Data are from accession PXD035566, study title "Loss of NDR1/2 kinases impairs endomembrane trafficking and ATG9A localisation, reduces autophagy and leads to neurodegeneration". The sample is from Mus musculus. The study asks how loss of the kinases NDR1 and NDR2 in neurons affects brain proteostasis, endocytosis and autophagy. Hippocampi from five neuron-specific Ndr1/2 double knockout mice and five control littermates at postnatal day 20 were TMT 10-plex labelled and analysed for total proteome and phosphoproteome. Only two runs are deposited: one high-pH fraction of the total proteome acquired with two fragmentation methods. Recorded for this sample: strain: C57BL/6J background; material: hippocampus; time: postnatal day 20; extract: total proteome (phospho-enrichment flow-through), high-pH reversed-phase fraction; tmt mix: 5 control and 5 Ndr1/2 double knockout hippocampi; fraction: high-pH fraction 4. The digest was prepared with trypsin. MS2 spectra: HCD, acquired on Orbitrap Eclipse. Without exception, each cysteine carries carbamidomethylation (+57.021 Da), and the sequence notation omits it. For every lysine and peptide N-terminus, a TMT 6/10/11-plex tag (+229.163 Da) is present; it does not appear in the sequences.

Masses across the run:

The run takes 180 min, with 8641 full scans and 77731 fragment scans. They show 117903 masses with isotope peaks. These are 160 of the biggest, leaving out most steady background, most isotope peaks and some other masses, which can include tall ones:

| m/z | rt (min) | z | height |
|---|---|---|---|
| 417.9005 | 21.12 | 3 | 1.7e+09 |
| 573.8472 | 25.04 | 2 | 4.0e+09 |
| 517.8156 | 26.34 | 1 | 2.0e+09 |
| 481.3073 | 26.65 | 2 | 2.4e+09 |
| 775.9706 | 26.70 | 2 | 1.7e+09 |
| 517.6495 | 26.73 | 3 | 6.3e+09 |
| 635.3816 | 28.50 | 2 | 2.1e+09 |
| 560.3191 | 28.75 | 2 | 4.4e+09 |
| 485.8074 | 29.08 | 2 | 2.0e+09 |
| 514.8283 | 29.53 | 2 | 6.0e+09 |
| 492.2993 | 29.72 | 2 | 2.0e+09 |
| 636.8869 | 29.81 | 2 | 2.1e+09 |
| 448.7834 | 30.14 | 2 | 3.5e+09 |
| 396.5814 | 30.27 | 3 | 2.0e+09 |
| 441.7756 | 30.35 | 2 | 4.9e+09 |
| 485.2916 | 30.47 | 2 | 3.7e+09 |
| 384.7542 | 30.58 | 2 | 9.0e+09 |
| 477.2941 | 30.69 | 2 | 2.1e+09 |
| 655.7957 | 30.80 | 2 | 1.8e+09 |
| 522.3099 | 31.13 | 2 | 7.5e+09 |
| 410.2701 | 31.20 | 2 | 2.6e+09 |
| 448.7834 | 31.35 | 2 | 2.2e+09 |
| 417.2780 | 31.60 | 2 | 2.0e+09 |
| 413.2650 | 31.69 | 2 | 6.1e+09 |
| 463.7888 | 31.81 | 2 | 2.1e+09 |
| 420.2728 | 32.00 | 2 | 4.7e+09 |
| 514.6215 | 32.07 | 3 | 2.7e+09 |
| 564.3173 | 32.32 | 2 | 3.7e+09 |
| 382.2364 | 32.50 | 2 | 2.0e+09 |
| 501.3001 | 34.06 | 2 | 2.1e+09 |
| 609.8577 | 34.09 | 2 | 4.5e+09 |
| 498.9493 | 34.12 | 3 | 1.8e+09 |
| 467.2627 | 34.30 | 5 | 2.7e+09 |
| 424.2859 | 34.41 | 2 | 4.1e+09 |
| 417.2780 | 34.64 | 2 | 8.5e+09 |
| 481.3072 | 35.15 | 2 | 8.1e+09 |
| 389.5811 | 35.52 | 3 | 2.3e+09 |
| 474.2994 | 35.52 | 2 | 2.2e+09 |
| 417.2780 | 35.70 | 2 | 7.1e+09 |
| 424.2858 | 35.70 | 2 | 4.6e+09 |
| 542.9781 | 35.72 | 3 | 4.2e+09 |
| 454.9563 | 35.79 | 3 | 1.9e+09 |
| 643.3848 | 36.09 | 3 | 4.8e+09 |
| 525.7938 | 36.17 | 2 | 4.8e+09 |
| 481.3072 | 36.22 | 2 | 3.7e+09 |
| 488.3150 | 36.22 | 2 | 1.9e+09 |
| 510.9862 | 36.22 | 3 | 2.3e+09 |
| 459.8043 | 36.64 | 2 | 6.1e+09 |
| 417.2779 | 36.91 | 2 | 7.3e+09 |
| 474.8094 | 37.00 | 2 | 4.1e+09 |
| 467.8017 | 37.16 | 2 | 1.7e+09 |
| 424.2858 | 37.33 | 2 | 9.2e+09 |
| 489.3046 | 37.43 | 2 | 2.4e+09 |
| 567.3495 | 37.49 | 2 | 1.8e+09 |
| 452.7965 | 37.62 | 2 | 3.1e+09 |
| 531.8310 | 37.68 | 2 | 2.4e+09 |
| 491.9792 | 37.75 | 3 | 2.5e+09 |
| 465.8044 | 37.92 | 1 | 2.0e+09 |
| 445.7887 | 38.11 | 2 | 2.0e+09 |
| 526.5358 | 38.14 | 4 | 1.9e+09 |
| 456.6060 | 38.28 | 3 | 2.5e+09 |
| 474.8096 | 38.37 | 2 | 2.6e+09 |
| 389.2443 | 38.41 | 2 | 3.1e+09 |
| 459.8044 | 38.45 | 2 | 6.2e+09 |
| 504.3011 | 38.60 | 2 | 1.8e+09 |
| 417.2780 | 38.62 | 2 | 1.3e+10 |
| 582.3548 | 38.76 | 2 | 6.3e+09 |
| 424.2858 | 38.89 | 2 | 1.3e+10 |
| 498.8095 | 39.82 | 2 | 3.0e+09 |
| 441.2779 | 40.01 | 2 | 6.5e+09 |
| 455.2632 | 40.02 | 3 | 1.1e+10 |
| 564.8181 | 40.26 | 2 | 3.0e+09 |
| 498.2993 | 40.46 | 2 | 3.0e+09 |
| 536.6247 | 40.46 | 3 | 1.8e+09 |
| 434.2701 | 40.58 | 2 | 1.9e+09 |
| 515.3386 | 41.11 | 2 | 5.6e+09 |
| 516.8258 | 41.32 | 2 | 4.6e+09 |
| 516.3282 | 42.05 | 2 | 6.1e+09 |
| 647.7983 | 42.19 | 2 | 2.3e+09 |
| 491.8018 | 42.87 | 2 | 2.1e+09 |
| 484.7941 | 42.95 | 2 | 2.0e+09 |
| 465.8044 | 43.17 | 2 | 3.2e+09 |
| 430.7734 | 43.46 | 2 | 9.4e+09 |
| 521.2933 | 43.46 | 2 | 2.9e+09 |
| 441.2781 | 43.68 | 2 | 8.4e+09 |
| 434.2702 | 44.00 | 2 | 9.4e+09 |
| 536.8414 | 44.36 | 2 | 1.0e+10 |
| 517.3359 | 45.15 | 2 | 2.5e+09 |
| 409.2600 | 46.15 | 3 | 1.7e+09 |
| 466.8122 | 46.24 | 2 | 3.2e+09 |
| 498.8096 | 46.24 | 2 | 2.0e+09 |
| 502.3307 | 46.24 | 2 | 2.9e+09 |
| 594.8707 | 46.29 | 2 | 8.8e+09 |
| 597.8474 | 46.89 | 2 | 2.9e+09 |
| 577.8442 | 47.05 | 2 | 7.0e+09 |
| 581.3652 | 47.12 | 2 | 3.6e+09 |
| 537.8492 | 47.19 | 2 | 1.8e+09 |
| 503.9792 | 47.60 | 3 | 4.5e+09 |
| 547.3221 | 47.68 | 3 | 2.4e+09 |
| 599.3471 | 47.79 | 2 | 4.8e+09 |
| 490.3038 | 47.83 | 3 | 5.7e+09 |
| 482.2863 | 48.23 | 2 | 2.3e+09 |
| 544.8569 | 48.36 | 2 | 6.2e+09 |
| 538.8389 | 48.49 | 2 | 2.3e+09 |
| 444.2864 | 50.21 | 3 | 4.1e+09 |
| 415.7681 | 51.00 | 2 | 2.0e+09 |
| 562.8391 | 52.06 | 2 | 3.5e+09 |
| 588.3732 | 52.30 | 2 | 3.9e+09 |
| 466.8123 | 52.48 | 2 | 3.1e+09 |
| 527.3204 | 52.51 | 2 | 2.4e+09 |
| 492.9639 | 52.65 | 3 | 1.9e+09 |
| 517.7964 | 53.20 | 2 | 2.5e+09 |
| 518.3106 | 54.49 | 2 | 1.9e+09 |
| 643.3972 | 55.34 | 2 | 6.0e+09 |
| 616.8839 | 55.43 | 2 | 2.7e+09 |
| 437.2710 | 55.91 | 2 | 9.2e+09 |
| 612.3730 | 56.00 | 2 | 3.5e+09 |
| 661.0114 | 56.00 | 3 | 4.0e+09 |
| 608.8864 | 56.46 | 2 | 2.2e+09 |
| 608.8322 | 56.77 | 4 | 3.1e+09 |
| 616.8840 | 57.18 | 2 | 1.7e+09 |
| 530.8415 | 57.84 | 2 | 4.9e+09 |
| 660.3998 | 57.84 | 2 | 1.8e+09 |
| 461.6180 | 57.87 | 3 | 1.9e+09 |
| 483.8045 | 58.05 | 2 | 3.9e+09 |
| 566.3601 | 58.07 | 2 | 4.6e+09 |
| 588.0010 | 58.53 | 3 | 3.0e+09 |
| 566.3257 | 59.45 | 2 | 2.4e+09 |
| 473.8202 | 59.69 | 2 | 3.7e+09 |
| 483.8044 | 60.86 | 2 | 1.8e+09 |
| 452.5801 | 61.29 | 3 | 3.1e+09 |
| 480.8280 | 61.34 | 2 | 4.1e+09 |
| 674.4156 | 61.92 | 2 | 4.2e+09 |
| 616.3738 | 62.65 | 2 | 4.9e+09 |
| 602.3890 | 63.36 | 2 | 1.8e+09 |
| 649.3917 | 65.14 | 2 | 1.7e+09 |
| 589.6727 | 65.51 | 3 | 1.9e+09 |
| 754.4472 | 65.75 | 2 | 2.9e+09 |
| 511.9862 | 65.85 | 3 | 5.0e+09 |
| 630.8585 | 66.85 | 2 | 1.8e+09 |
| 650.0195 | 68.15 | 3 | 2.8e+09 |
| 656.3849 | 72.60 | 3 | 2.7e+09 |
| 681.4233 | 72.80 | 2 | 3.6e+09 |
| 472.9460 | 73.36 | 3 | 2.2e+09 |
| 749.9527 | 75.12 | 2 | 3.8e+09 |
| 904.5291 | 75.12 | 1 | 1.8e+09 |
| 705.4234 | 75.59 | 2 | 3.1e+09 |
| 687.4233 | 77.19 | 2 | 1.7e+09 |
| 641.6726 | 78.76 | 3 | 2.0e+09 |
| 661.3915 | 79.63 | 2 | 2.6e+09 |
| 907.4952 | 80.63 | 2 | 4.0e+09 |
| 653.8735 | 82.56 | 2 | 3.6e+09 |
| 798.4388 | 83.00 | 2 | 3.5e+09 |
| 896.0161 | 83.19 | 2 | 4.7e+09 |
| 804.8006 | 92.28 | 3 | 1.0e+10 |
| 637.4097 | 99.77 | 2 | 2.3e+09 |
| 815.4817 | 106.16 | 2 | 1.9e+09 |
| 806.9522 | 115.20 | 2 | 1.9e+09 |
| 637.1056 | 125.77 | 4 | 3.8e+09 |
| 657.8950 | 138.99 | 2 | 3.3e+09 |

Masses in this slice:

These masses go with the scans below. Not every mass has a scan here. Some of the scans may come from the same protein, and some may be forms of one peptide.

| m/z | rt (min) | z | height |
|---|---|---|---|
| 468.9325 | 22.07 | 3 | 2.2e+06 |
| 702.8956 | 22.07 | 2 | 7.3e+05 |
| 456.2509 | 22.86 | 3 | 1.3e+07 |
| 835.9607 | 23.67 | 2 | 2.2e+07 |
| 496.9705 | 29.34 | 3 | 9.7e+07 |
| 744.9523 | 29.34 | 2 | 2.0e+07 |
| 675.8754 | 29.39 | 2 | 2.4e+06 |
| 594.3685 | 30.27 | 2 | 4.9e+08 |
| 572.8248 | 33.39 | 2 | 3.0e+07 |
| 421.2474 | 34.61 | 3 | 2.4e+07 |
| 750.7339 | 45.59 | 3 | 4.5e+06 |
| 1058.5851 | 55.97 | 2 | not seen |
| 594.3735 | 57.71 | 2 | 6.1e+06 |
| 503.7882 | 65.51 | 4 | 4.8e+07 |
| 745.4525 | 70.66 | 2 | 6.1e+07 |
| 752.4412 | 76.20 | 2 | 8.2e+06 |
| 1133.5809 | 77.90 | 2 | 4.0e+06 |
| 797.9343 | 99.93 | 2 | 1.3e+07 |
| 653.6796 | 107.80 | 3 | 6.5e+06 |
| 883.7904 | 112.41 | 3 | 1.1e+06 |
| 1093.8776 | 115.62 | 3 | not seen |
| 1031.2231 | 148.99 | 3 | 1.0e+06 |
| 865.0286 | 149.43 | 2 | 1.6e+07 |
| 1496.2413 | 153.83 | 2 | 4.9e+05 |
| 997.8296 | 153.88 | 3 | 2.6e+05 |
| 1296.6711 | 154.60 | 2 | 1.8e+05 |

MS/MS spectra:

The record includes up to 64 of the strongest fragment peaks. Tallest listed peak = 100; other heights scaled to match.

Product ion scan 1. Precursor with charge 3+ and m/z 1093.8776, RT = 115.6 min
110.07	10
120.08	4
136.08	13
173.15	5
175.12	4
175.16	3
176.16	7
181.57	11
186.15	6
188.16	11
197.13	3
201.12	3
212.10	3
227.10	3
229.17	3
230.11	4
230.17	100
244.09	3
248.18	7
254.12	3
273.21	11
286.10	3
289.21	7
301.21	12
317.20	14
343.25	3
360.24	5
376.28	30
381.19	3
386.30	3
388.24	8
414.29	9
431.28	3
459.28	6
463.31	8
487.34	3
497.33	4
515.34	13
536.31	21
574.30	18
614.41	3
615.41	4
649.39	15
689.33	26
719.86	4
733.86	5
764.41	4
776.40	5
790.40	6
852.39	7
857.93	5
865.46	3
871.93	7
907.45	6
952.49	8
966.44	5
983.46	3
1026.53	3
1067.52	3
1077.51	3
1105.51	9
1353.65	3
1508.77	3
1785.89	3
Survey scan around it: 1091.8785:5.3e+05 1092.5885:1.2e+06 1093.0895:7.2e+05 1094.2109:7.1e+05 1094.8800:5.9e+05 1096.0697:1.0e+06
Peptide candidates:
1. SAADDYNRIGSSLYALGTQDSTDICK | 99%
Source protein: Sorting nexin-6 (Snx6, Q6P8X1)
Assignments:
m/z 376.28: y(1)
m/z 536.31: y(2)
m/z 649.39: y(3)
m/z 764.41: y(4)
m/z 865.46: y(5)
m/z 952.49: y(6)
m/z 1067.52: y(7)
m/z 1353.65: y(10)
m/z 317.20: b(1)
m/z 388.24: b(2)
m/z 459.28: b(3)
m/z 574.30: b(4)
m/z 689.33: b(5)
m/z 852.39: b(6)
m/z 966.44: b(7)
m/z 733.86: b(12)++
m/z 790.40: b(13)++
m/z 871.93: b(14)++
m/z 907.45: b(15)++
m/z 1105.51: b(8)-NH3
m/z 289.21: a(1)
m/z 360.24: a(2)
m/z 431.28: a(3)
m/z 201.12: internal-SL
m/z 212.10: internal-TQ-H2O
m/z 230.11: internal-TQ
m/z 244.09: internal-QD
m/z 136.08: imm. Y
m/z 230.17: tag ion

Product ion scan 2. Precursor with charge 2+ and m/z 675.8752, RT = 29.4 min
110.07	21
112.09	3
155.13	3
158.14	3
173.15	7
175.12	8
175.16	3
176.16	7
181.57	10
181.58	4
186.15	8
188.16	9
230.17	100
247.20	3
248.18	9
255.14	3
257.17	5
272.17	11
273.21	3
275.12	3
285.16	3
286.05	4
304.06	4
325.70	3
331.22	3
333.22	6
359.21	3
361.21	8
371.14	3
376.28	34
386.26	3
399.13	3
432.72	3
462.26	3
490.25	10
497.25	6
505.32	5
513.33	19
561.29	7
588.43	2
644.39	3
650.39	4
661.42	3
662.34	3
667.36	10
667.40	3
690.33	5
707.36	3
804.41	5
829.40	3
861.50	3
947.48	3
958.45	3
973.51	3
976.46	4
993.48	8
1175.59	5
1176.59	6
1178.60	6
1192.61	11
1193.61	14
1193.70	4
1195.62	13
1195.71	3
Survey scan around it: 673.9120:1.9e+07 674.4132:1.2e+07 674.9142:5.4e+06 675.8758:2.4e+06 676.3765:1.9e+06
Peptide candidates:
1. MEAEREK | 98%
Source protein: Complexin-2 (Cplx2, P84086)
Assignments:
m/z 376.28: y(1)
m/z 505.32: y(2)
m/z 661.42: y(3)
m/z 861.50: y(5)
m/z 361.21: b(1)
m/z 490.25: b(2)
m/z 561.29: b(3)
m/z 690.33: b(4)
m/z 644.39: y(3)-NH3
m/z 973.51: y(6)-NH3
m/z 829.40: b(5)-NH3
m/z 958.45: b(6)-NH3
m/z 333.22: a(1)
m/z 462.26: a(2)
m/z 662.34: a(4)
m/z 667.36: p-NH3++
m/z 112.09: imm. R-NH3
m/z 230.17: tag ion

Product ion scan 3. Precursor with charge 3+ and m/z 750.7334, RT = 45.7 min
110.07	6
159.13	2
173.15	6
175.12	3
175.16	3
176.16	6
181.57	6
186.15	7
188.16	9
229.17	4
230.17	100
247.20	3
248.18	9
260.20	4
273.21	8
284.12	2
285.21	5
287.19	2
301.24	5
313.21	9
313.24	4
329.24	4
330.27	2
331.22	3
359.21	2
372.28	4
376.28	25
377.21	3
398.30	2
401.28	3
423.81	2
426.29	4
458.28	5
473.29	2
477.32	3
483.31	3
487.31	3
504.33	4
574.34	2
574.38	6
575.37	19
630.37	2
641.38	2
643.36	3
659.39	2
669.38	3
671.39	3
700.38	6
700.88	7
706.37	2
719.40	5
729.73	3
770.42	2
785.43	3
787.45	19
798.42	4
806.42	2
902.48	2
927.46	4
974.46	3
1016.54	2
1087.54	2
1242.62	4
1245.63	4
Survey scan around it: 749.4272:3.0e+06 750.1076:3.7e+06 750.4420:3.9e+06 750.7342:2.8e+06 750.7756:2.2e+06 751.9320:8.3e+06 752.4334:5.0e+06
Peptide candidates:
1. M(+15.99)LGGEEEKDPDAQK | 99%
Source protein: Complexin-2 (Cplx2, P84086)
Assignments:
m/z 376.28: y(1)
m/z 504.33: y(2)
m/z 575.37: y(3)
m/z 787.45: y(5)
m/z 902.48: y(6)
m/z 630.37: y(7)++
m/z 377.21: b(1)
m/z 487.31: y(2)-NH3
m/z 770.42: y(5)-NH3
m/z 426.29: b(2)-CH4SO
m/z 483.31: b(3)-CH4SO
m/z 669.38: b(5)-CH4SO
m/z 798.42: b(6)-CH4SO
m/z 927.46: b(7)-CH4SO
m/z 284.12: internal-PDA
m/z 230.17: tag ion

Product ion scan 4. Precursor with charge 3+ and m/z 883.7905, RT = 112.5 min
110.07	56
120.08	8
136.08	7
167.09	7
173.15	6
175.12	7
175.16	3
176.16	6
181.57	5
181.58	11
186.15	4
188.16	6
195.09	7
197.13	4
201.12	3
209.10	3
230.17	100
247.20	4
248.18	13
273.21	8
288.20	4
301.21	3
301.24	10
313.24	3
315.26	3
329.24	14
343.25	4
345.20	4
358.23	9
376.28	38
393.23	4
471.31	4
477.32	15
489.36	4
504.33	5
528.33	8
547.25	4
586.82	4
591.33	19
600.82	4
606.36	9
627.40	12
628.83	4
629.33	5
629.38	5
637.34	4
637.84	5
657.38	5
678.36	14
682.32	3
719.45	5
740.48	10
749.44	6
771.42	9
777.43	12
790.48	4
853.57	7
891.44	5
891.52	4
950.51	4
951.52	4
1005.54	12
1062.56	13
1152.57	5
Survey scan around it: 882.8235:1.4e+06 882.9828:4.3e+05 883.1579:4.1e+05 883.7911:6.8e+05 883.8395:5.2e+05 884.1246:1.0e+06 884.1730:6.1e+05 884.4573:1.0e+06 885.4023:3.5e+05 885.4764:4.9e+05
Peptide candidates:
1. VFDSVLDGHGQLSDCALETK | 99%
Source protein: F-box/WD repeat-containing protein 5 (Fbxw5, Q9QXW2)
Assignments:
m/z 376.28: y(1)
m/z 477.32: y(2)
m/z 606.36: y(3)
m/z 719.45: y(4)
m/z 790.48: y(5)
m/z 950.51: y(6)
m/z 1152.57: y(8)
m/z 329.24: b(1)
m/z 591.33: b(3)
m/z 678.36: b(4)
m/z 777.43: b(5)
m/z 1005.54: b(7)
m/z 1062.56: b(8)
m/z 628.83: b(10)++
m/z 301.24: a(1)
m/z 749.44: a(5)
m/z 167.09: internal-GH-CO
m/z 195.09: internal-GH
m/z 201.12: internal-LS
m/z 110.07: imm. H
m/z 120.08: imm. F
m/z 230.17: tag ion
m/z 629.33: b(10)++ 13C
m/z 951.52: y(6) 13C

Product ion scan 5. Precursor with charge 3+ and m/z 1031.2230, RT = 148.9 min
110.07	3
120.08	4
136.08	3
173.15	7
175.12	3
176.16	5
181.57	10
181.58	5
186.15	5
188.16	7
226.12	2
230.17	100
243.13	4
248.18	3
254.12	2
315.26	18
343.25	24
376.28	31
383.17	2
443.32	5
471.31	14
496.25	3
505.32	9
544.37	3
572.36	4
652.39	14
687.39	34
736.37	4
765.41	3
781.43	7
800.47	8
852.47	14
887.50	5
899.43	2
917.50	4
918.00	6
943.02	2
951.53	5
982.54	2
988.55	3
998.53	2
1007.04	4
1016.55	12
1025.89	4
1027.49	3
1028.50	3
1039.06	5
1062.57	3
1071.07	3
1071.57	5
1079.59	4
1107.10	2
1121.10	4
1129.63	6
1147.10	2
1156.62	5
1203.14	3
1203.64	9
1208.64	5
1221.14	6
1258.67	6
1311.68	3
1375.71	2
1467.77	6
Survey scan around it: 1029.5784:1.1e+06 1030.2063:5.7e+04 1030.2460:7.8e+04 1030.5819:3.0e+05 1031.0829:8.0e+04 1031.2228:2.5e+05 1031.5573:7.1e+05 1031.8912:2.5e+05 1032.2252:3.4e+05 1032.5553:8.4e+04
Peptide candidates:
1. LQTDISELENRELLEQVAEFEK | 99%
Source protein: Leucine zipper transcription factor-like protein 1 (Lztfl1, Q9JHQ5)
Assignments:
m/z 376.28: y(1)
m/z 505.32: y(2)
m/z 652.39: y(3)
m/z 781.43: y(4)
m/z 852.47: y(5)
m/z 951.53: y(6)
m/z 1079.59: y(7)
m/z 1208.64: y(8)
m/z 917.50: y(13)++
m/z 1203.14: y(18)++
m/z 343.25: b(1)
m/z 471.31: b(2)
m/z 572.36: b(3)
m/z 687.39: b(4)
m/z 800.47: b(5)
m/z 887.50: b(6)
m/z 1016.55: b(7)
m/z 1129.63: b(8)
m/z 1258.67: b(9)
m/z 1007.04: b(15)++
m/z 1071.07: b(16)++
m/z 1062.57: y(7)-NH3
m/z 998.53: b(7)-H2O
m/z 315.26: a(1)
m/z 443.32: a(2)
m/z 544.37: a(3)
m/z 988.55: a(7)
m/z 243.13: internal-EL
m/z 120.08: imm. F
m/z 230.17: tag ion
m/z 918.00: y(13)++ 13C
m/z 1071.57: b(16)++ 13C

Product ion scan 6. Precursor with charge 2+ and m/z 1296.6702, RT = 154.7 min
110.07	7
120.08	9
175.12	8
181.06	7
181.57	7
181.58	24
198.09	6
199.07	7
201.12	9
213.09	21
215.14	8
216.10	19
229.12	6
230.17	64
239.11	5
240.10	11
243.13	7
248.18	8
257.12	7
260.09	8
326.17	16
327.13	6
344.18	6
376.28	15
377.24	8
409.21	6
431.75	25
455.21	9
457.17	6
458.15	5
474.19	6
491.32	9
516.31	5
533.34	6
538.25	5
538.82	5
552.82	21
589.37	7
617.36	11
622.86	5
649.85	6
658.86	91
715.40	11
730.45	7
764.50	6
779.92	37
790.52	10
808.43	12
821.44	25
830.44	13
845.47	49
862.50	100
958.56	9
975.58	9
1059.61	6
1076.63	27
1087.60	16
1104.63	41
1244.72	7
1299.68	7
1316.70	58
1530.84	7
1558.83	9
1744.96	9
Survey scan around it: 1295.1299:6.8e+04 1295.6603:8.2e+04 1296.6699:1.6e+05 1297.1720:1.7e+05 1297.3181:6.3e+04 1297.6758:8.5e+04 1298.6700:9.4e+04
Peptide candidates:
1. FRTIDIEPDIETLLSQQSGNS | 90%
Source protein: Glutathione peroxidase 1 (Gpx1, P11352)
Assignments:
m/z 377.24: b(1)
m/z 533.34: b(2)
m/z 862.50: b(5)
m/z 975.58: b(6)
m/z 1104.63: b(7)
m/z 1316.70: b(9)
m/z 715.40: b(10)++
m/z 1558.83: b(11)
m/z 779.92: b(11)++
m/z 830.44: b(12)++
m/z 260.09: y(3)-NH3
m/z 474.19: y(5)-H2O
m/z 516.31: b(2)-NH3
m/z 617.36: b(3)-NH3
m/z 730.45: b(4)-NH3
m/z 845.47: b(5)-NH3
m/z 958.56: b(6)-NH3
m/z 1087.60: b(7)-NH3
m/z 1299.68: b(9)-NH3
m/z 821.44: b(12)-H2O++
m/z 1076.63: a(7)
m/z 1530.84: a(11)
m/z 198.09: internal-SQ-H2O
m/z 201.12: internal-LS
m/z 213.09: internal-PD
m/z 215.14: internal-TI
m/z 216.10: internal-SQ
m/z 229.12: internal-ID
m/z 243.13: internal-IE
m/z 257.12: internal-QQ
m/z 326.17: internal-PDI
m/z 344.18: internal-IET
m/z 455.21: internal-DIEP
m/z 120.08: imm. F
m/z 230.17: tag ion

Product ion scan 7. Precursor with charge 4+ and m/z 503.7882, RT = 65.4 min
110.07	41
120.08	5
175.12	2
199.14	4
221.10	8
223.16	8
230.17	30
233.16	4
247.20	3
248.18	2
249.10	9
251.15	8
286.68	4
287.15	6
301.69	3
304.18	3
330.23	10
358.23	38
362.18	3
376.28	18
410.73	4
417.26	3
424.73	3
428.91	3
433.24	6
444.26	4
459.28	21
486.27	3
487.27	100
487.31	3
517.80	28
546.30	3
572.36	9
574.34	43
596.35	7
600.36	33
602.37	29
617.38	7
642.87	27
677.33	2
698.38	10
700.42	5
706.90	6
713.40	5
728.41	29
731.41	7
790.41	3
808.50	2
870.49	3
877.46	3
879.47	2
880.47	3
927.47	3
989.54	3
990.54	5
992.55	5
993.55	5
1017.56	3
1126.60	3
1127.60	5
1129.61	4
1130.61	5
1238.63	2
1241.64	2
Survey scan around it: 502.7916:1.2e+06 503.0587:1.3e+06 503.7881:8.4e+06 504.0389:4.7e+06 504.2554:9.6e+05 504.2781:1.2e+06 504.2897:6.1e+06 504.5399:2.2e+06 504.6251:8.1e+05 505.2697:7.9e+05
Peptide candidates:
1. QEIQHLFREPEK | 99%
Source protein: Dolichyl-diphosphooligosaccharide--protein glycosyltransferase subunit 2 (Rpn2, Q9DBG6)
Assignments:
m/z 376.28: y(1)
m/z 602.37: y(3)
m/z 301.69: y(3)++
m/z 731.41: y(4)
m/z 444.26: y(5)++
m/z 517.80: y(6)++
m/z 574.34: y(7)++
m/z 642.87: y(8)++
m/z 428.91: y(8)+++
m/z 706.90: y(9)++
m/z 358.23: b(1)
m/z 487.27: b(2)
m/z 600.36: b(3)
m/z 728.41: b(4)
m/z 433.24: b(5)++
m/z 487.31: y(2)-H2O
m/z 713.40: y(4)-H2O
m/z 870.49: y(5)-NH3
m/z 1017.56: y(6)-NH3
m/z 698.38: y(9)-NH3++
m/z 424.73: b(5)-NH3++
m/z 330.23: a(1)
m/z 459.28: a(2)
m/z 572.36: a(3)
m/z 700.42: a(4)
m/z 223.16: internal-HL-CO
m/z 251.15: internal-HL
m/z 304.18: internal-FR
m/z 417.26: internal-LFR
m/z 546.30: internal-LFRE
m/z 110.07: imm. H
m/z 120.08: imm. F
m/z 230.17: tag ion

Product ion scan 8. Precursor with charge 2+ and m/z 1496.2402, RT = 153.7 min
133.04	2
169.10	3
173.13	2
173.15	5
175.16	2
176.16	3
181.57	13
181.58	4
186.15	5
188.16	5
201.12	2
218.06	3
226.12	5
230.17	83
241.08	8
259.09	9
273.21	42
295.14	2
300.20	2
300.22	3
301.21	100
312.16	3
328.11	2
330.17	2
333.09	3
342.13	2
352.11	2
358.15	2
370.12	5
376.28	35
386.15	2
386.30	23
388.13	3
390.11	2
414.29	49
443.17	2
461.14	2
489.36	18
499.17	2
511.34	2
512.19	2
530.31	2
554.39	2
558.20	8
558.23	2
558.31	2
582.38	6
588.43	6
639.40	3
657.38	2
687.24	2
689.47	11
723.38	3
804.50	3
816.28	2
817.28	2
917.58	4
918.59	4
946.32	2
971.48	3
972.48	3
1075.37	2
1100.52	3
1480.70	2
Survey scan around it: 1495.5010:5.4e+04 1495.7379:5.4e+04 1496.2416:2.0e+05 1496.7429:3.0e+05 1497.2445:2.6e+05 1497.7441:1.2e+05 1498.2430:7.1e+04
Peptide candidates:
1. AIPAGCGDEEEEEEESILDTVLK | 99%
Source protein: Complexin-2 (Cplx2, P84086)
Assignments:
m/z 376.28: y(1)
m/z 489.36: y(2)
m/z 588.43: y(3)
m/z 689.47: y(4)
m/z 804.50: y(5)
m/z 917.58: y(6)
m/z 301.21: b(1)
m/z 414.29: b(2)
m/z 511.34: b(3)
m/z 582.38: b(4)
m/z 639.40: b(5)
m/z 971.48: b(8)
m/z 1100.52: b(9)
m/z 273.21: a(1)
m/z 386.30: a(2)
m/z 554.39: a(4)
m/z 169.10: internal-PA
m/z 173.13: internal-SI-CO
m/z 201.12: internal-SI
m/z 218.06: internal-GC
m/z 226.12: internal-PAG
m/z 241.08: internal-EE-H2O
m/z 259.09: internal-EE
m/z 312.16: internal-ESI-H2O
m/z 330.17: internal-ESI
m/z 333.09: internal-CGD
m/z 370.12: internal-EEE-H2O
m/z 386.15: internal-PAGC
m/z 388.13: internal-EEE
m/z 390.11: internal-GCGD
m/z 443.17: internal-PAGCG
m/z 558.20: internal-PAGCGD
m/z 133.04: imm. C(cam)
m/z 230.17: tag ion
m/z 918.59: y(6) 13C

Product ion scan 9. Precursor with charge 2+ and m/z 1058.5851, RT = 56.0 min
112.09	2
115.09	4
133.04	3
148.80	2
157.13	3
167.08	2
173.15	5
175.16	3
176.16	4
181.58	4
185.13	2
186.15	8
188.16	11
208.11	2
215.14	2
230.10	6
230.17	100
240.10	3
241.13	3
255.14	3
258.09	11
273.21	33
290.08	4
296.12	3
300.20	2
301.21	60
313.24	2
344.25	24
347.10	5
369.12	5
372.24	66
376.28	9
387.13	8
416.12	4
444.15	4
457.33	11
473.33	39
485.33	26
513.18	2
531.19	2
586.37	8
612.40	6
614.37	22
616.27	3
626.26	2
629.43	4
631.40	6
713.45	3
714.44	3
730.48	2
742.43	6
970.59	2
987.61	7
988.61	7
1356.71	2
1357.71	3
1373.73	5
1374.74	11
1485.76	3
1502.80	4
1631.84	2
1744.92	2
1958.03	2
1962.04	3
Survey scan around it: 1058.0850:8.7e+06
Peptide candidates:
1. AALEQPCEGSLTRPK as its M+1 isotope | 99%
Source protein: Complexin-2 (Cplx2, P84086)
Assignments:
m/z 376.28: y(1)
m/z 473.33: y(2)
m/z 629.43: y(3)
m/z 730.48: y(4)
m/z 987.61: y(7)
m/z 1373.73: y(10)
m/z 301.21: b(1)
m/z 372.24: b(2)
m/z 485.33: b(3)
m/z 614.37: b(4)
m/z 742.43: b(5)
m/z 612.40: y(3)-NH3
m/z 713.45: y(4)-NH3
m/z 970.59: y(7)-NH3
m/z 1356.71: y(10)-NH3
m/z 273.21: a(1)
m/z 344.25: a(2)
m/z 457.33: a(3)
m/z 586.37: a(4)
m/z 714.44: a(5)
m/z 157.13: internal-AL-CO
m/z 185.13: internal-AL
m/z 215.14: internal-LT
m/z 230.10: internal-PC-CO
m/z 258.09: internal-PC
m/z 290.08: internal-CE
m/z 347.10: internal-CEG
m/z 369.12: internal-PCE-H2O
m/z 387.13: internal-PCE
m/z 444.15: internal-PCEG
m/z 531.19: internal-PCEGS
m/z 112.09: imm. R-NH3
m/z 133.04: imm. C(cam)
m/z 230.17: tag ion
m/z 988.61: y(7) 13C
m/z 1357.71: y(10)-NH3 13C
m/z 1374.74: y(10) 13C

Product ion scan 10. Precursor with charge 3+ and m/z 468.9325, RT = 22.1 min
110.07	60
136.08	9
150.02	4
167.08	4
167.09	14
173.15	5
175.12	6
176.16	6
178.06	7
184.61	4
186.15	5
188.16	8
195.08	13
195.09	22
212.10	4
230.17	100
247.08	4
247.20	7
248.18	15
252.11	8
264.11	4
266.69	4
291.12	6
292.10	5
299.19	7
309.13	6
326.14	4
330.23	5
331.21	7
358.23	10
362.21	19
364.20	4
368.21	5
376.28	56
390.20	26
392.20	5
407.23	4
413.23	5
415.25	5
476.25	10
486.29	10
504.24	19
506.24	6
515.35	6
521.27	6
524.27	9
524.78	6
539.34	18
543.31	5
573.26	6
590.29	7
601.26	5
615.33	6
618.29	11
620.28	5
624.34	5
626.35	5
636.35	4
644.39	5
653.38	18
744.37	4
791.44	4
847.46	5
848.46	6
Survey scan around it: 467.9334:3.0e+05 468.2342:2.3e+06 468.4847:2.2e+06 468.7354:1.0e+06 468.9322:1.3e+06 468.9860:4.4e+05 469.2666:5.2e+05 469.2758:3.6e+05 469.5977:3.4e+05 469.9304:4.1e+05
Peptide candidates:
1. QQEEERK | 85%
2. something else | 15%
Source protein: Complexin-2 (Cplx2, P84086) (or a close relative)
Assignments:
m/z 376.28: y(1)
m/z 266.69: y(2)++
m/z 331.21: y(3)++
m/z 358.23: b(1)
m/z 486.29: b(2)
m/z 615.33: b(3)
m/z 744.37: b(4)
m/z 515.35: y(2)-NH3
m/z 644.39: y(3)-NH3
m/z 330.23: a(1)
m/z 230.17: tag ion

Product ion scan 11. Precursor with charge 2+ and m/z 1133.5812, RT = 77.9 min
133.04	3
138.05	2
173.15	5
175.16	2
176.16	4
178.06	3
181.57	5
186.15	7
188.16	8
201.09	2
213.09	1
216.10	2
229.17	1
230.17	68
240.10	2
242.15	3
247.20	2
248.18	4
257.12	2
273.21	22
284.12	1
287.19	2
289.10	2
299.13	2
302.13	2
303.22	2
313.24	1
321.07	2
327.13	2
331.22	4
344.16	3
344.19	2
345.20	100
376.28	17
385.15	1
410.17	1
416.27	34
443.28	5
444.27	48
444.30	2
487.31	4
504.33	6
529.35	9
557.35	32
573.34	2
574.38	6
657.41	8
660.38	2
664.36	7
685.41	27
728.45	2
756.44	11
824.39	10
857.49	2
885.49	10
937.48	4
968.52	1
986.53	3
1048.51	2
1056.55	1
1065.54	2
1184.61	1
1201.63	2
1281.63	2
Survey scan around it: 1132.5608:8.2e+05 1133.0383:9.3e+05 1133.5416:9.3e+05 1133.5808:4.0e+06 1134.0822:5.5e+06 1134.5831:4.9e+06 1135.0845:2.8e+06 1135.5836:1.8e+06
Peptide candidates:
1. DVLQAETSQQLCCQK | 99%
Source protein: Sorting nexin-6 (Snx6, Q6P8X1)
Assignments:
m/z 376.28: y(1)
m/z 504.33: y(2)
m/z 664.36: y(3)
m/z 824.39: y(4)
m/z 937.48: y(5)
m/z 1065.54: y(6)
m/z 345.20: b(1)
m/z 444.27: b(2)
m/z 557.35: b(3)
m/z 685.41: b(4)
m/z 756.44: b(5)
m/z 885.49: b(6)
m/z 986.53: b(7)
m/z 1201.63: b(9)
m/z 487.31: y(2)-NH3
m/z 1048.51: y(6)-NH3
m/z 968.52: b(7)-H2O
m/z 416.27: a(2)
m/z 529.35: a(3)
m/z 657.41: a(4)
m/z 728.45: a(5)
m/z 857.49: a(6)
m/z 201.09: internal-AE
m/z 216.10: internal-SQ
m/z 242.15: internal-LQ
m/z 257.12: internal-QQ
m/z 284.12: internal-AET-H2O
m/z 289.10: internal-CQ
m/z 302.13: internal-AET
m/z 321.07: internal-CC
m/z 344.16: internal-SQQ
m/z 133.04: imm. C(cam)
m/z 230.17: tag ion

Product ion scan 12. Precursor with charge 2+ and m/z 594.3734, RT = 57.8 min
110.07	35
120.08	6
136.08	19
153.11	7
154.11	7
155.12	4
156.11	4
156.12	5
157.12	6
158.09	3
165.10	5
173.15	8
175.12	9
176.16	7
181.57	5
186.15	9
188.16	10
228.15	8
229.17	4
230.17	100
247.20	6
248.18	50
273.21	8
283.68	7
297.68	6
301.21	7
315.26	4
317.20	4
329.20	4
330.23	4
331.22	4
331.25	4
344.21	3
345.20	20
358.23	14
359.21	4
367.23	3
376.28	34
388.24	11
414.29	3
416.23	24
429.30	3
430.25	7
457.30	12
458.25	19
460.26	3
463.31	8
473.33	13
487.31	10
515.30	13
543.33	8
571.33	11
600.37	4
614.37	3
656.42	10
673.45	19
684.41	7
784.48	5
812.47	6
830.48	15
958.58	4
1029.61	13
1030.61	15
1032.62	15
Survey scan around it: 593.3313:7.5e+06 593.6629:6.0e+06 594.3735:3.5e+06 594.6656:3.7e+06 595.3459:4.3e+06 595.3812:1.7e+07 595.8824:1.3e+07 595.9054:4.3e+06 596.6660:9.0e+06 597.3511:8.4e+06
Peptide candidates:
1. DAVPLSK | 90%
Source protein: Protein sidekick-1 (Sdk1, Q3UH53)
Assignments:
m/z 376.28: y(1)
m/z 463.31: y(2)
m/z 673.45: y(4)
m/z 345.20: b(1)
m/z 416.23: b(2)
m/z 515.30: b(3)
m/z 812.47: b(6)
m/z 656.42: y(4)-NH3
m/z 317.20: a(1)
m/z 388.24: a(2)
m/z 487.31: a(3)
m/z 784.48: a(6)
m/z 230.17: tag ion

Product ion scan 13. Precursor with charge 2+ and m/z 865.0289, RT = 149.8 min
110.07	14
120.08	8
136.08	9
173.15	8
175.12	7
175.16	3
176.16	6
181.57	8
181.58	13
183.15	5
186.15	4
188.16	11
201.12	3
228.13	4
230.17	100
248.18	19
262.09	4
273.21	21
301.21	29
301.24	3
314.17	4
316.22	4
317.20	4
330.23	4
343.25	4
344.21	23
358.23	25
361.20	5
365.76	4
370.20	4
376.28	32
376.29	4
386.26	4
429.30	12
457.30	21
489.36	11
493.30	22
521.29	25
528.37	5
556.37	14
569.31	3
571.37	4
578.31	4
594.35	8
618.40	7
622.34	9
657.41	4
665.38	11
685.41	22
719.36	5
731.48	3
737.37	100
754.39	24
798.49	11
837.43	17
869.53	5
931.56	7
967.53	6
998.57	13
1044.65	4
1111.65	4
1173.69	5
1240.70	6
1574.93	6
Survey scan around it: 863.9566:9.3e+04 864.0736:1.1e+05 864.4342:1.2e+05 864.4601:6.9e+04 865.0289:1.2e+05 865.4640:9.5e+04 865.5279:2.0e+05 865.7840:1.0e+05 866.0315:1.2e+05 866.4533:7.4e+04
Peptide candidates:
1. NLVELAELELK | 99%
Source protein: Sorting nexin-6 (Snx6, Q6P8X1)
Assignments:
m/z 376.28: y(1)
m/z 489.36: y(2)
m/z 618.40: y(3)
m/z 731.48: y(4)
m/z 931.56: y(6)
m/z 1044.65: y(7)
m/z 1173.69: y(8)
m/z 344.21: b(1)
m/z 457.30: b(2)
m/z 556.37: b(3)
m/z 685.41: b(4)
m/z 798.49: b(5)
m/z 869.53: b(6)
m/z 998.57: b(7)
m/z 1111.65: b(8)
m/z 1240.70: b(9)
m/z 316.22: a(1)
m/z 429.30: a(2)
m/z 528.37: a(3)
m/z 657.41: a(4)
m/z 314.17: internal-ELA
m/z 230.17: tag ion

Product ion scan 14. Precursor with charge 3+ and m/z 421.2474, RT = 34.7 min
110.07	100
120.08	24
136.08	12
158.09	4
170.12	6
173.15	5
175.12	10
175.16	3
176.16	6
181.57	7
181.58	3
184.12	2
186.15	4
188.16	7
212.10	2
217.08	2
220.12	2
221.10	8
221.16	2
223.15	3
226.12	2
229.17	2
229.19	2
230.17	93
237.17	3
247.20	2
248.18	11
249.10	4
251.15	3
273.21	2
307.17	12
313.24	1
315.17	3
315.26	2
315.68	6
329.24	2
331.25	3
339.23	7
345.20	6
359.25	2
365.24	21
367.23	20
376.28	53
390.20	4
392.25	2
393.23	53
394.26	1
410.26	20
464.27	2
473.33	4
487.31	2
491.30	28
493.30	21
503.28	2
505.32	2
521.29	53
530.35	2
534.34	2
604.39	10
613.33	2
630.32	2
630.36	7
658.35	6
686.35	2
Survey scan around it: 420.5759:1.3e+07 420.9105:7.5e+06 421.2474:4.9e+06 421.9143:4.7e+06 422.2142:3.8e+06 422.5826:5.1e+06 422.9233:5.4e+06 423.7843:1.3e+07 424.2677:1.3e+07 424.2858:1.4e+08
Peptide candidates: not identified

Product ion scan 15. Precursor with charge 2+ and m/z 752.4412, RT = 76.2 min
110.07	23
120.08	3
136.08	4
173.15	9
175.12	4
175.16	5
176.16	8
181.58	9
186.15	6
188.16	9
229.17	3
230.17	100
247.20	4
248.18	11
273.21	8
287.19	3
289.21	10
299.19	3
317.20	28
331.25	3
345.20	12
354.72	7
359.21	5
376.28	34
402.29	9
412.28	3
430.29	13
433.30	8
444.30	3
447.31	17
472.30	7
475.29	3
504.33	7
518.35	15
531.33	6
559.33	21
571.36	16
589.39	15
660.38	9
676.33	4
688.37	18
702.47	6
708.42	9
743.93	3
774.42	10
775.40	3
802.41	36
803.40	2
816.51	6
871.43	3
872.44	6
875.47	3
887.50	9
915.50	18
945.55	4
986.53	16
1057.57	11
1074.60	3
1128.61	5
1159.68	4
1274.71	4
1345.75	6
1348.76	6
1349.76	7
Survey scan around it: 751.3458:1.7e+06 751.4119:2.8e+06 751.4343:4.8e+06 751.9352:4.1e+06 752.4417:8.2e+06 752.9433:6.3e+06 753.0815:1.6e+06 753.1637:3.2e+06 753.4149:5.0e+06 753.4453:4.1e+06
Peptide candidates:
1. SLEENLAAAK | 99%
Source protein: Leucine zipper transcription factor-like protein 1 (Lztfl1, Q9JHQ5)
Assignments:
m/z 376.28: y(1)
m/z 447.31: y(2)
m/z 518.35: y(3)
m/z 589.39: y(4)
m/z 702.47: y(5)
m/z 816.51: y(6)
m/z 945.55: y(7)
m/z 1074.60: y(8)
m/z 317.20: b(1)
m/z 430.29: b(2)
m/z 559.33: b(3)
m/z 688.37: b(4)
m/z 802.41: b(5)
m/z 915.50: b(6)
m/z 986.53: b(7)
m/z 1057.57: b(8)
m/z 1128.61: b(9)
m/z 412.28: b(2)-H2O
m/z 289.21: a(1)
m/z 402.29: a(2)
m/z 531.33: a(3)
m/z 660.38: a(4)
m/z 774.42: a(5)
m/z 887.50: a(6)
m/z 743.93: p-NH3++
m/z 230.17: tag ion

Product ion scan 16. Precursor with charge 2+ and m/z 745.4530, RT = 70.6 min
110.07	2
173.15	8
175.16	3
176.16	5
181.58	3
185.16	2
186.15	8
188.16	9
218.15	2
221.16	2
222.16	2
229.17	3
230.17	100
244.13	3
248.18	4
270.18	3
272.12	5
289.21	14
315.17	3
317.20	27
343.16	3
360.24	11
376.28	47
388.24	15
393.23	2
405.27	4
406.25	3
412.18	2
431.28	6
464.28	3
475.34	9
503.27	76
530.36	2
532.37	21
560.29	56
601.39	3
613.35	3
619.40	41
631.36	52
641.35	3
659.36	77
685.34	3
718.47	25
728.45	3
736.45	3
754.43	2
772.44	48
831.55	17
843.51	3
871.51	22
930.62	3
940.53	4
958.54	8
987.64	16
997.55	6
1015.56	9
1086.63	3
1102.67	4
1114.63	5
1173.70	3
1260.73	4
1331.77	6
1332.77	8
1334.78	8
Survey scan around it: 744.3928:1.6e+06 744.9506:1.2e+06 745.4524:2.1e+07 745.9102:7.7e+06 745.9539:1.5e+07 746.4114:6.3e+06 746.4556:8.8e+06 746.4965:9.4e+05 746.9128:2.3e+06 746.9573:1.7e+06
Peptide candidates:
1. SADGVIVSGVK | 99%
Source protein: Sorting nexin-6 (Snx6, Q6P8X1)
Assignments:
m/z 376.28: y(1)
m/z 475.34: y(2)
m/z 532.37: y(3)
m/z 619.40: y(4)
m/z 718.47: y(5)
m/z 831.55: y(6)
m/z 930.62: y(7)
m/z 987.64: y(8)
m/z 1102.67: y(9)
m/z 1173.70: y(10)
m/z 317.20: b(1)
m/z 388.24: b(2)
m/z 503.27: b(3)
m/z 560.29: b(4)
m/z 659.36: b(5)
m/z 772.44: b(6)
m/z 871.51: b(7)
m/z 958.54: b(8)
m/z 1015.56: b(9)
m/z 1114.63: b(10)
m/z 601.39: y(4)-H2O
m/z 641.35: b(5)-H2O
m/z 754.43: b(6)-H2O
m/z 940.53: b(8)-H2O
m/z 997.55: b(9)-H2O
m/z 289.21: a(1)
m/z 360.24: a(2)
m/z 631.36: a(5)
m/z 843.51: a(7)
m/z 1086.63: a(10)
m/z 736.45: p-H2O++
m/z 244.13: internal-VSG
m/z 270.18: internal-GVI
m/z 272.12: internal-DGV
m/z 343.16: internal-ADGV
m/z 230.17: tag ion

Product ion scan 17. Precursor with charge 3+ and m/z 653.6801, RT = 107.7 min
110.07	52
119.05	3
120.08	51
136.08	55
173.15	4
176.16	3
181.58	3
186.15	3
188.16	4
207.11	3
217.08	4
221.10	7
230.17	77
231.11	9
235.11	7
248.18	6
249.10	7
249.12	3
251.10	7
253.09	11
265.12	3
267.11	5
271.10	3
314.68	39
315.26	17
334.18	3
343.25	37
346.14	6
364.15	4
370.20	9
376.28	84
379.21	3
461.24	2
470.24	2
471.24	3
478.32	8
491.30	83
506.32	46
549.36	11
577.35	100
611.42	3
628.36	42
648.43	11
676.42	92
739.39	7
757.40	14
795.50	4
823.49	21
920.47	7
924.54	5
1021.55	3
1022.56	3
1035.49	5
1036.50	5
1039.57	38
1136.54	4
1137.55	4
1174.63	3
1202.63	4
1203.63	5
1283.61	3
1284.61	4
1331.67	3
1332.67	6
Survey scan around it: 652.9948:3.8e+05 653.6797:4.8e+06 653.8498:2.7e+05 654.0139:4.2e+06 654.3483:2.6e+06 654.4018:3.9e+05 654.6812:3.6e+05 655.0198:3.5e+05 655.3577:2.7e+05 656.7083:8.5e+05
Peptide candidates:
1. LYAVFTDYEHDK | 99%
Source protein: Polyribonucleotide nucleotidyltransferase 1, mitochondrial (Pnpt1, Q8K1R3)
Assignments:
m/z 376.28: y(1)
m/z 491.30: y(2)
m/z 628.36: y(3)
m/z 314.68: y(3)++
m/z 757.40: y(4)
m/z 379.21: y(4)++
m/z 920.47: y(5)
m/z 1035.49: y(6)
m/z 1136.54: y(7)
m/z 1283.61: y(8)
m/z 343.25: b(1)
m/z 506.32: b(2)
m/z 577.35: b(3)
m/z 676.42: b(4)
m/z 823.49: b(5)
m/z 924.54: b(6)
m/z 1039.57: b(7)
m/z 1202.63: b(8)
m/z 1331.67: b(9)
m/z 739.39: y(4)-H2O
m/z 370.20: y(4)-H2O++
m/z 1021.55: b(7)-H2O
m/z 315.26: a(1)
m/z 478.32: a(2)
m/z 549.36: a(3)
m/z 648.43: a(4)
m/z 795.50: a(5)
m/z 1174.63: a(8)
m/z 207.11: internal-YA-CO
m/z 217.08: internal-TD
m/z 231.11: internal-FT-H2O
m/z 235.11: internal-YA
m/z 249.10: internal-EH-H2O
m/z 249.12: internal-FT
m/z 253.09: internal-HD
m/z 267.11: internal-EH
m/z 334.18: internal-YAV
m/z 346.14: internal-FTD-H2O
m/z 364.15: internal-FTD
m/z 110.07: imm. H
m/z 120.08: imm. F
m/z 136.08: imm. Y
m/z 230.17: tag ion
m/z 1022.56: b(7)-H2O 13C
m/z 1036.50: y(6) 13C
m/z 1137.55: y(7) 13C
m/z 1203.63: b(8) 13C
m/z 1284.61: y(8) 13C

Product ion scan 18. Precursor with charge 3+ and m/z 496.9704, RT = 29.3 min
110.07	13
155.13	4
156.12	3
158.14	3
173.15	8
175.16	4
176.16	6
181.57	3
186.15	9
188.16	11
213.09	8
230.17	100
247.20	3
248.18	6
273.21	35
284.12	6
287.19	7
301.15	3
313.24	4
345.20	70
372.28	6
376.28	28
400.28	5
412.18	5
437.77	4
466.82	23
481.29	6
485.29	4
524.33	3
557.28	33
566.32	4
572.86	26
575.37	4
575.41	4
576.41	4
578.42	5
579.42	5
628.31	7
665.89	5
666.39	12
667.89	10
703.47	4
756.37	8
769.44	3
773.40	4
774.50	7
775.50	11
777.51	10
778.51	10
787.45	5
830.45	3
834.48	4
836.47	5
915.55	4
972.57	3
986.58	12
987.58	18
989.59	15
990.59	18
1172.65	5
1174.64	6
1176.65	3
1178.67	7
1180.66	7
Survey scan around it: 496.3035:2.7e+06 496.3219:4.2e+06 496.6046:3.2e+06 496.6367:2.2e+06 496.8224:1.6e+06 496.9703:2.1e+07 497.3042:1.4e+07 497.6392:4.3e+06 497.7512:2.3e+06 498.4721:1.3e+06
Peptide candidates:
1. DPDAQKK | 99%
Source protein: Complexin-2 (Cplx2, P84086)
Assignments:
m/z 376.28: y(1)
m/z 466.82: y(4)++
m/z 524.33: y(5)++
m/z 572.86: y(6)++
m/z 345.20: b(1)
m/z 557.28: b(3)
m/z 628.31: b(4)
m/z 756.37: b(5)
m/z 284.12: internal-PDA
m/z 412.18: internal-PDAQ
m/z 769.44: internal-PDAQK
m/z 230.17: tag ion

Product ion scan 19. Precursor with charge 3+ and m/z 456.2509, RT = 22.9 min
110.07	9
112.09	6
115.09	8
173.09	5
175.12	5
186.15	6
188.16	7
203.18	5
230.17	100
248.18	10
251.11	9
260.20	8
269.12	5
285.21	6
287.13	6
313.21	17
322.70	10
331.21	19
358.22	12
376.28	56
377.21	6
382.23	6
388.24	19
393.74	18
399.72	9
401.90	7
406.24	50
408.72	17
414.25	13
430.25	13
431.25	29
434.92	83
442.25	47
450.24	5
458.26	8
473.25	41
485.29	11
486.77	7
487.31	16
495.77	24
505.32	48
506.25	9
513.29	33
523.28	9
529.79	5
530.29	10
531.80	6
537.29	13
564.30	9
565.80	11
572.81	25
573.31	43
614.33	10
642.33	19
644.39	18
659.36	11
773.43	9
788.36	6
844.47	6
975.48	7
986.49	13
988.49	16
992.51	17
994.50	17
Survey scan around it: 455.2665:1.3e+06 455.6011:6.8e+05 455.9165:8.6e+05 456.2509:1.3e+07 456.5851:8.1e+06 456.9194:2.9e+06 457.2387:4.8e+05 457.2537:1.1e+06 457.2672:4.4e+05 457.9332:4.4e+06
Against scan 2, the neutral mass is about 16.00 Da heavier. The peaks in common include scan 2's y(1) and y(2). Moved by the same mass: that scan's b(1) to 377.21, b(2) to 506.25.
Peptide candidates:
1. M(+15.99)EAEREK | 99%
Source protein: Complexin-2 (Cplx2, P84086)
Assignments:
m/z 376.28: y(1)
m/z 505.32: y(2)
m/z 331.21: y(3)++
m/z 431.25: y(5)++
m/z 495.77: y(6)++
m/z 377.21: b(1)
m/z 506.25: b(2)
m/z 487.31: y(2)-H2O
m/z 644.39: y(3)-NH3
m/z 322.70: y(3)-NH3++
m/z 773.43: y(4)-NH3
m/z 844.47: y(5)-NH3
m/z 486.77: y(6)-H2O++
m/z 442.25: b(2)-CH4SO
m/z 513.29: b(3)-CH4SO
m/z 642.33: b(4)-CH4SO
m/z 434.92: p-CH4SO+++
m/z 450.24: p-H2O+++
m/z 112.09: imm. R-NH3
m/z 230.17: tag ion

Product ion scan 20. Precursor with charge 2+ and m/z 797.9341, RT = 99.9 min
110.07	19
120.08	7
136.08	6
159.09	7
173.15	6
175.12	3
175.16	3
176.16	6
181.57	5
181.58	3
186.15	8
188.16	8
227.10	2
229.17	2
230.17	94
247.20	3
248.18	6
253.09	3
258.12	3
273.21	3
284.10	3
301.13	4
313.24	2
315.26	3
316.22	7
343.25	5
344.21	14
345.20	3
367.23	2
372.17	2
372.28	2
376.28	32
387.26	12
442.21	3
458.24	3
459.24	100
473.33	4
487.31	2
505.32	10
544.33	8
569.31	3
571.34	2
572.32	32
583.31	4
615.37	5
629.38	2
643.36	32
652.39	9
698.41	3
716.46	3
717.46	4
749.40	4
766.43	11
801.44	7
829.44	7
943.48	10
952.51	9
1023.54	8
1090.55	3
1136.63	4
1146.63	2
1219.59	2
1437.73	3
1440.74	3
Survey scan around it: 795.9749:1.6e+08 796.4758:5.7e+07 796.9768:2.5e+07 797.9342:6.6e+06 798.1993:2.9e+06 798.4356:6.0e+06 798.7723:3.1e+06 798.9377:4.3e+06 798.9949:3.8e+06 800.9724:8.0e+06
Peptide candidates:
1. NDIAWNFEK | 99%
Source protein: Glutathione peroxidase 1 (Gpx1, P11352)
Assignments:
m/z 376.28: y(1)
m/z 505.32: y(2)
m/z 652.39: y(3)
m/z 766.43: y(4)
m/z 952.51: y(5)
m/z 1023.54: y(6)
m/z 1136.63: y(7)
m/z 344.21: b(1)
m/z 459.24: b(2)
m/z 572.32: b(3)
m/z 643.36: b(4)
m/z 829.44: b(5)
m/z 943.48: b(6)
m/z 1090.55: b(7)
m/z 1219.59: b(8)
m/z 487.31: y(2)-H2O
m/z 749.40: y(4)-NH3
m/z 442.21: b(2)-NH3
m/z 316.22: a(1)
m/z 544.33: a(3)
m/z 615.37: a(4)
m/z 801.44: a(5)
m/z 258.12: internal-AW
m/z 301.13: internal-WN
m/z 372.17: internal-AWN
m/z 120.08: imm. F
m/z 159.09: imm. W
m/z 230.17: tag ion

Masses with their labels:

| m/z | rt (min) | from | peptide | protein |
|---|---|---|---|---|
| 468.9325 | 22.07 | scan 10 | QQEEERK | Cplx2 (or a close relative) |
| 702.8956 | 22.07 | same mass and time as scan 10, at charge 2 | QQEEERK | Cplx2 (or a close relative) |
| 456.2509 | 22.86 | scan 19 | M(+15.99)EAEREK | Cplx2 |
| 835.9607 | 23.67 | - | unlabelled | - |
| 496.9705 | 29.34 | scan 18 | DPDAQKK | Cplx2 |
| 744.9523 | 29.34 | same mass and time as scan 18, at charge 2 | DPDAQKK | Cplx2 |
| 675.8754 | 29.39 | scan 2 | MEAEREK | Cplx2 |
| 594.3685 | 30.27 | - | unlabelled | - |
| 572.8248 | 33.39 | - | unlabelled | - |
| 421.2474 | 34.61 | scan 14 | unlabelled | - |
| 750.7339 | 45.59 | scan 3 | M(+15.99)LGGEEEKDPDAQK | Cplx2 |
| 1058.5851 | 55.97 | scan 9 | AALEQPCEGSLTRPK as its M+1 isotope | Cplx2 |
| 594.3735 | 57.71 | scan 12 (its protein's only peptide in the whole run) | DAVPLSK | Sdk1 (rests on one peptide) |
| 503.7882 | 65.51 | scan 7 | QEIQHLFREPEK | Rpn2 |
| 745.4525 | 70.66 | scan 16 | SADGVIVSGVK | Snx6 |
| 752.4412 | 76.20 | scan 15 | SLEENLAAAK | Lztfl1 |
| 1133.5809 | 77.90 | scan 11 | DVLQAETSQQLCCQK | Snx6 |
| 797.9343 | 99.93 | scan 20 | NDIAWNFEK | Gpx1 |
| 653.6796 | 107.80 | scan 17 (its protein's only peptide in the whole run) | LYAVFTDYEHDK | Pnpt1 (rests on one peptide) |
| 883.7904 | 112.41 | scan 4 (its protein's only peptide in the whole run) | VFDSVLDGHGQLSDCALETK | Fbxw5 (rests on one peptide) |
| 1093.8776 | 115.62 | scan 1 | SAADDYNRIGSSLYALGTQDSTDICK | Snx6 |
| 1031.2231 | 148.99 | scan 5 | LQTDISELENRELLEQVAEFEK | Lztfl1 |
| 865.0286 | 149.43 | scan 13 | NLVELAELELK | Snx6 |
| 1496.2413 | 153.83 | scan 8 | AIPAGCGDEEEEEEESILDTVLK | Cplx2 |
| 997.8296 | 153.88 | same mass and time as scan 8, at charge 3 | AIPAGCGDEEEEEEESILDTVLK | Cplx2 |
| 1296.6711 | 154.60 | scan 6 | FRTIDIEPDIETLLSQQSGNS | Gpx1 |

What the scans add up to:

- Scans 1, 11, 13 and 16: 4 peptides of Sorting nexin-6 (Snx6, Q6P8X1). These scans cover residues 194-204, 240-265, 336-350 and 376-386 of its 406 residues.
- Scans 2, 3, 8, 9, 10, 18 and 19: 6 peptides of Complexin-2 (Cplx2, P84086). These scans cover residues 19-33, 43-49, 55-61, 84-98 and 100-122 of its 134 residues. 1 of the peptides could also come from a close relative.
- Scans 5 and 15: 2 peptides of Leucine zipper transcription factor-like protein 1 (Lztfl1, Q9JHQ5). These scans cover residues 98-119 and 235-244 of its 299 residues.
- Scans 6 and 20: 2 peptides of Glutathione peroxidase 1 (Gpx1, P11352). These scans cover residues 156-164 and 181-201 of its 201 residues.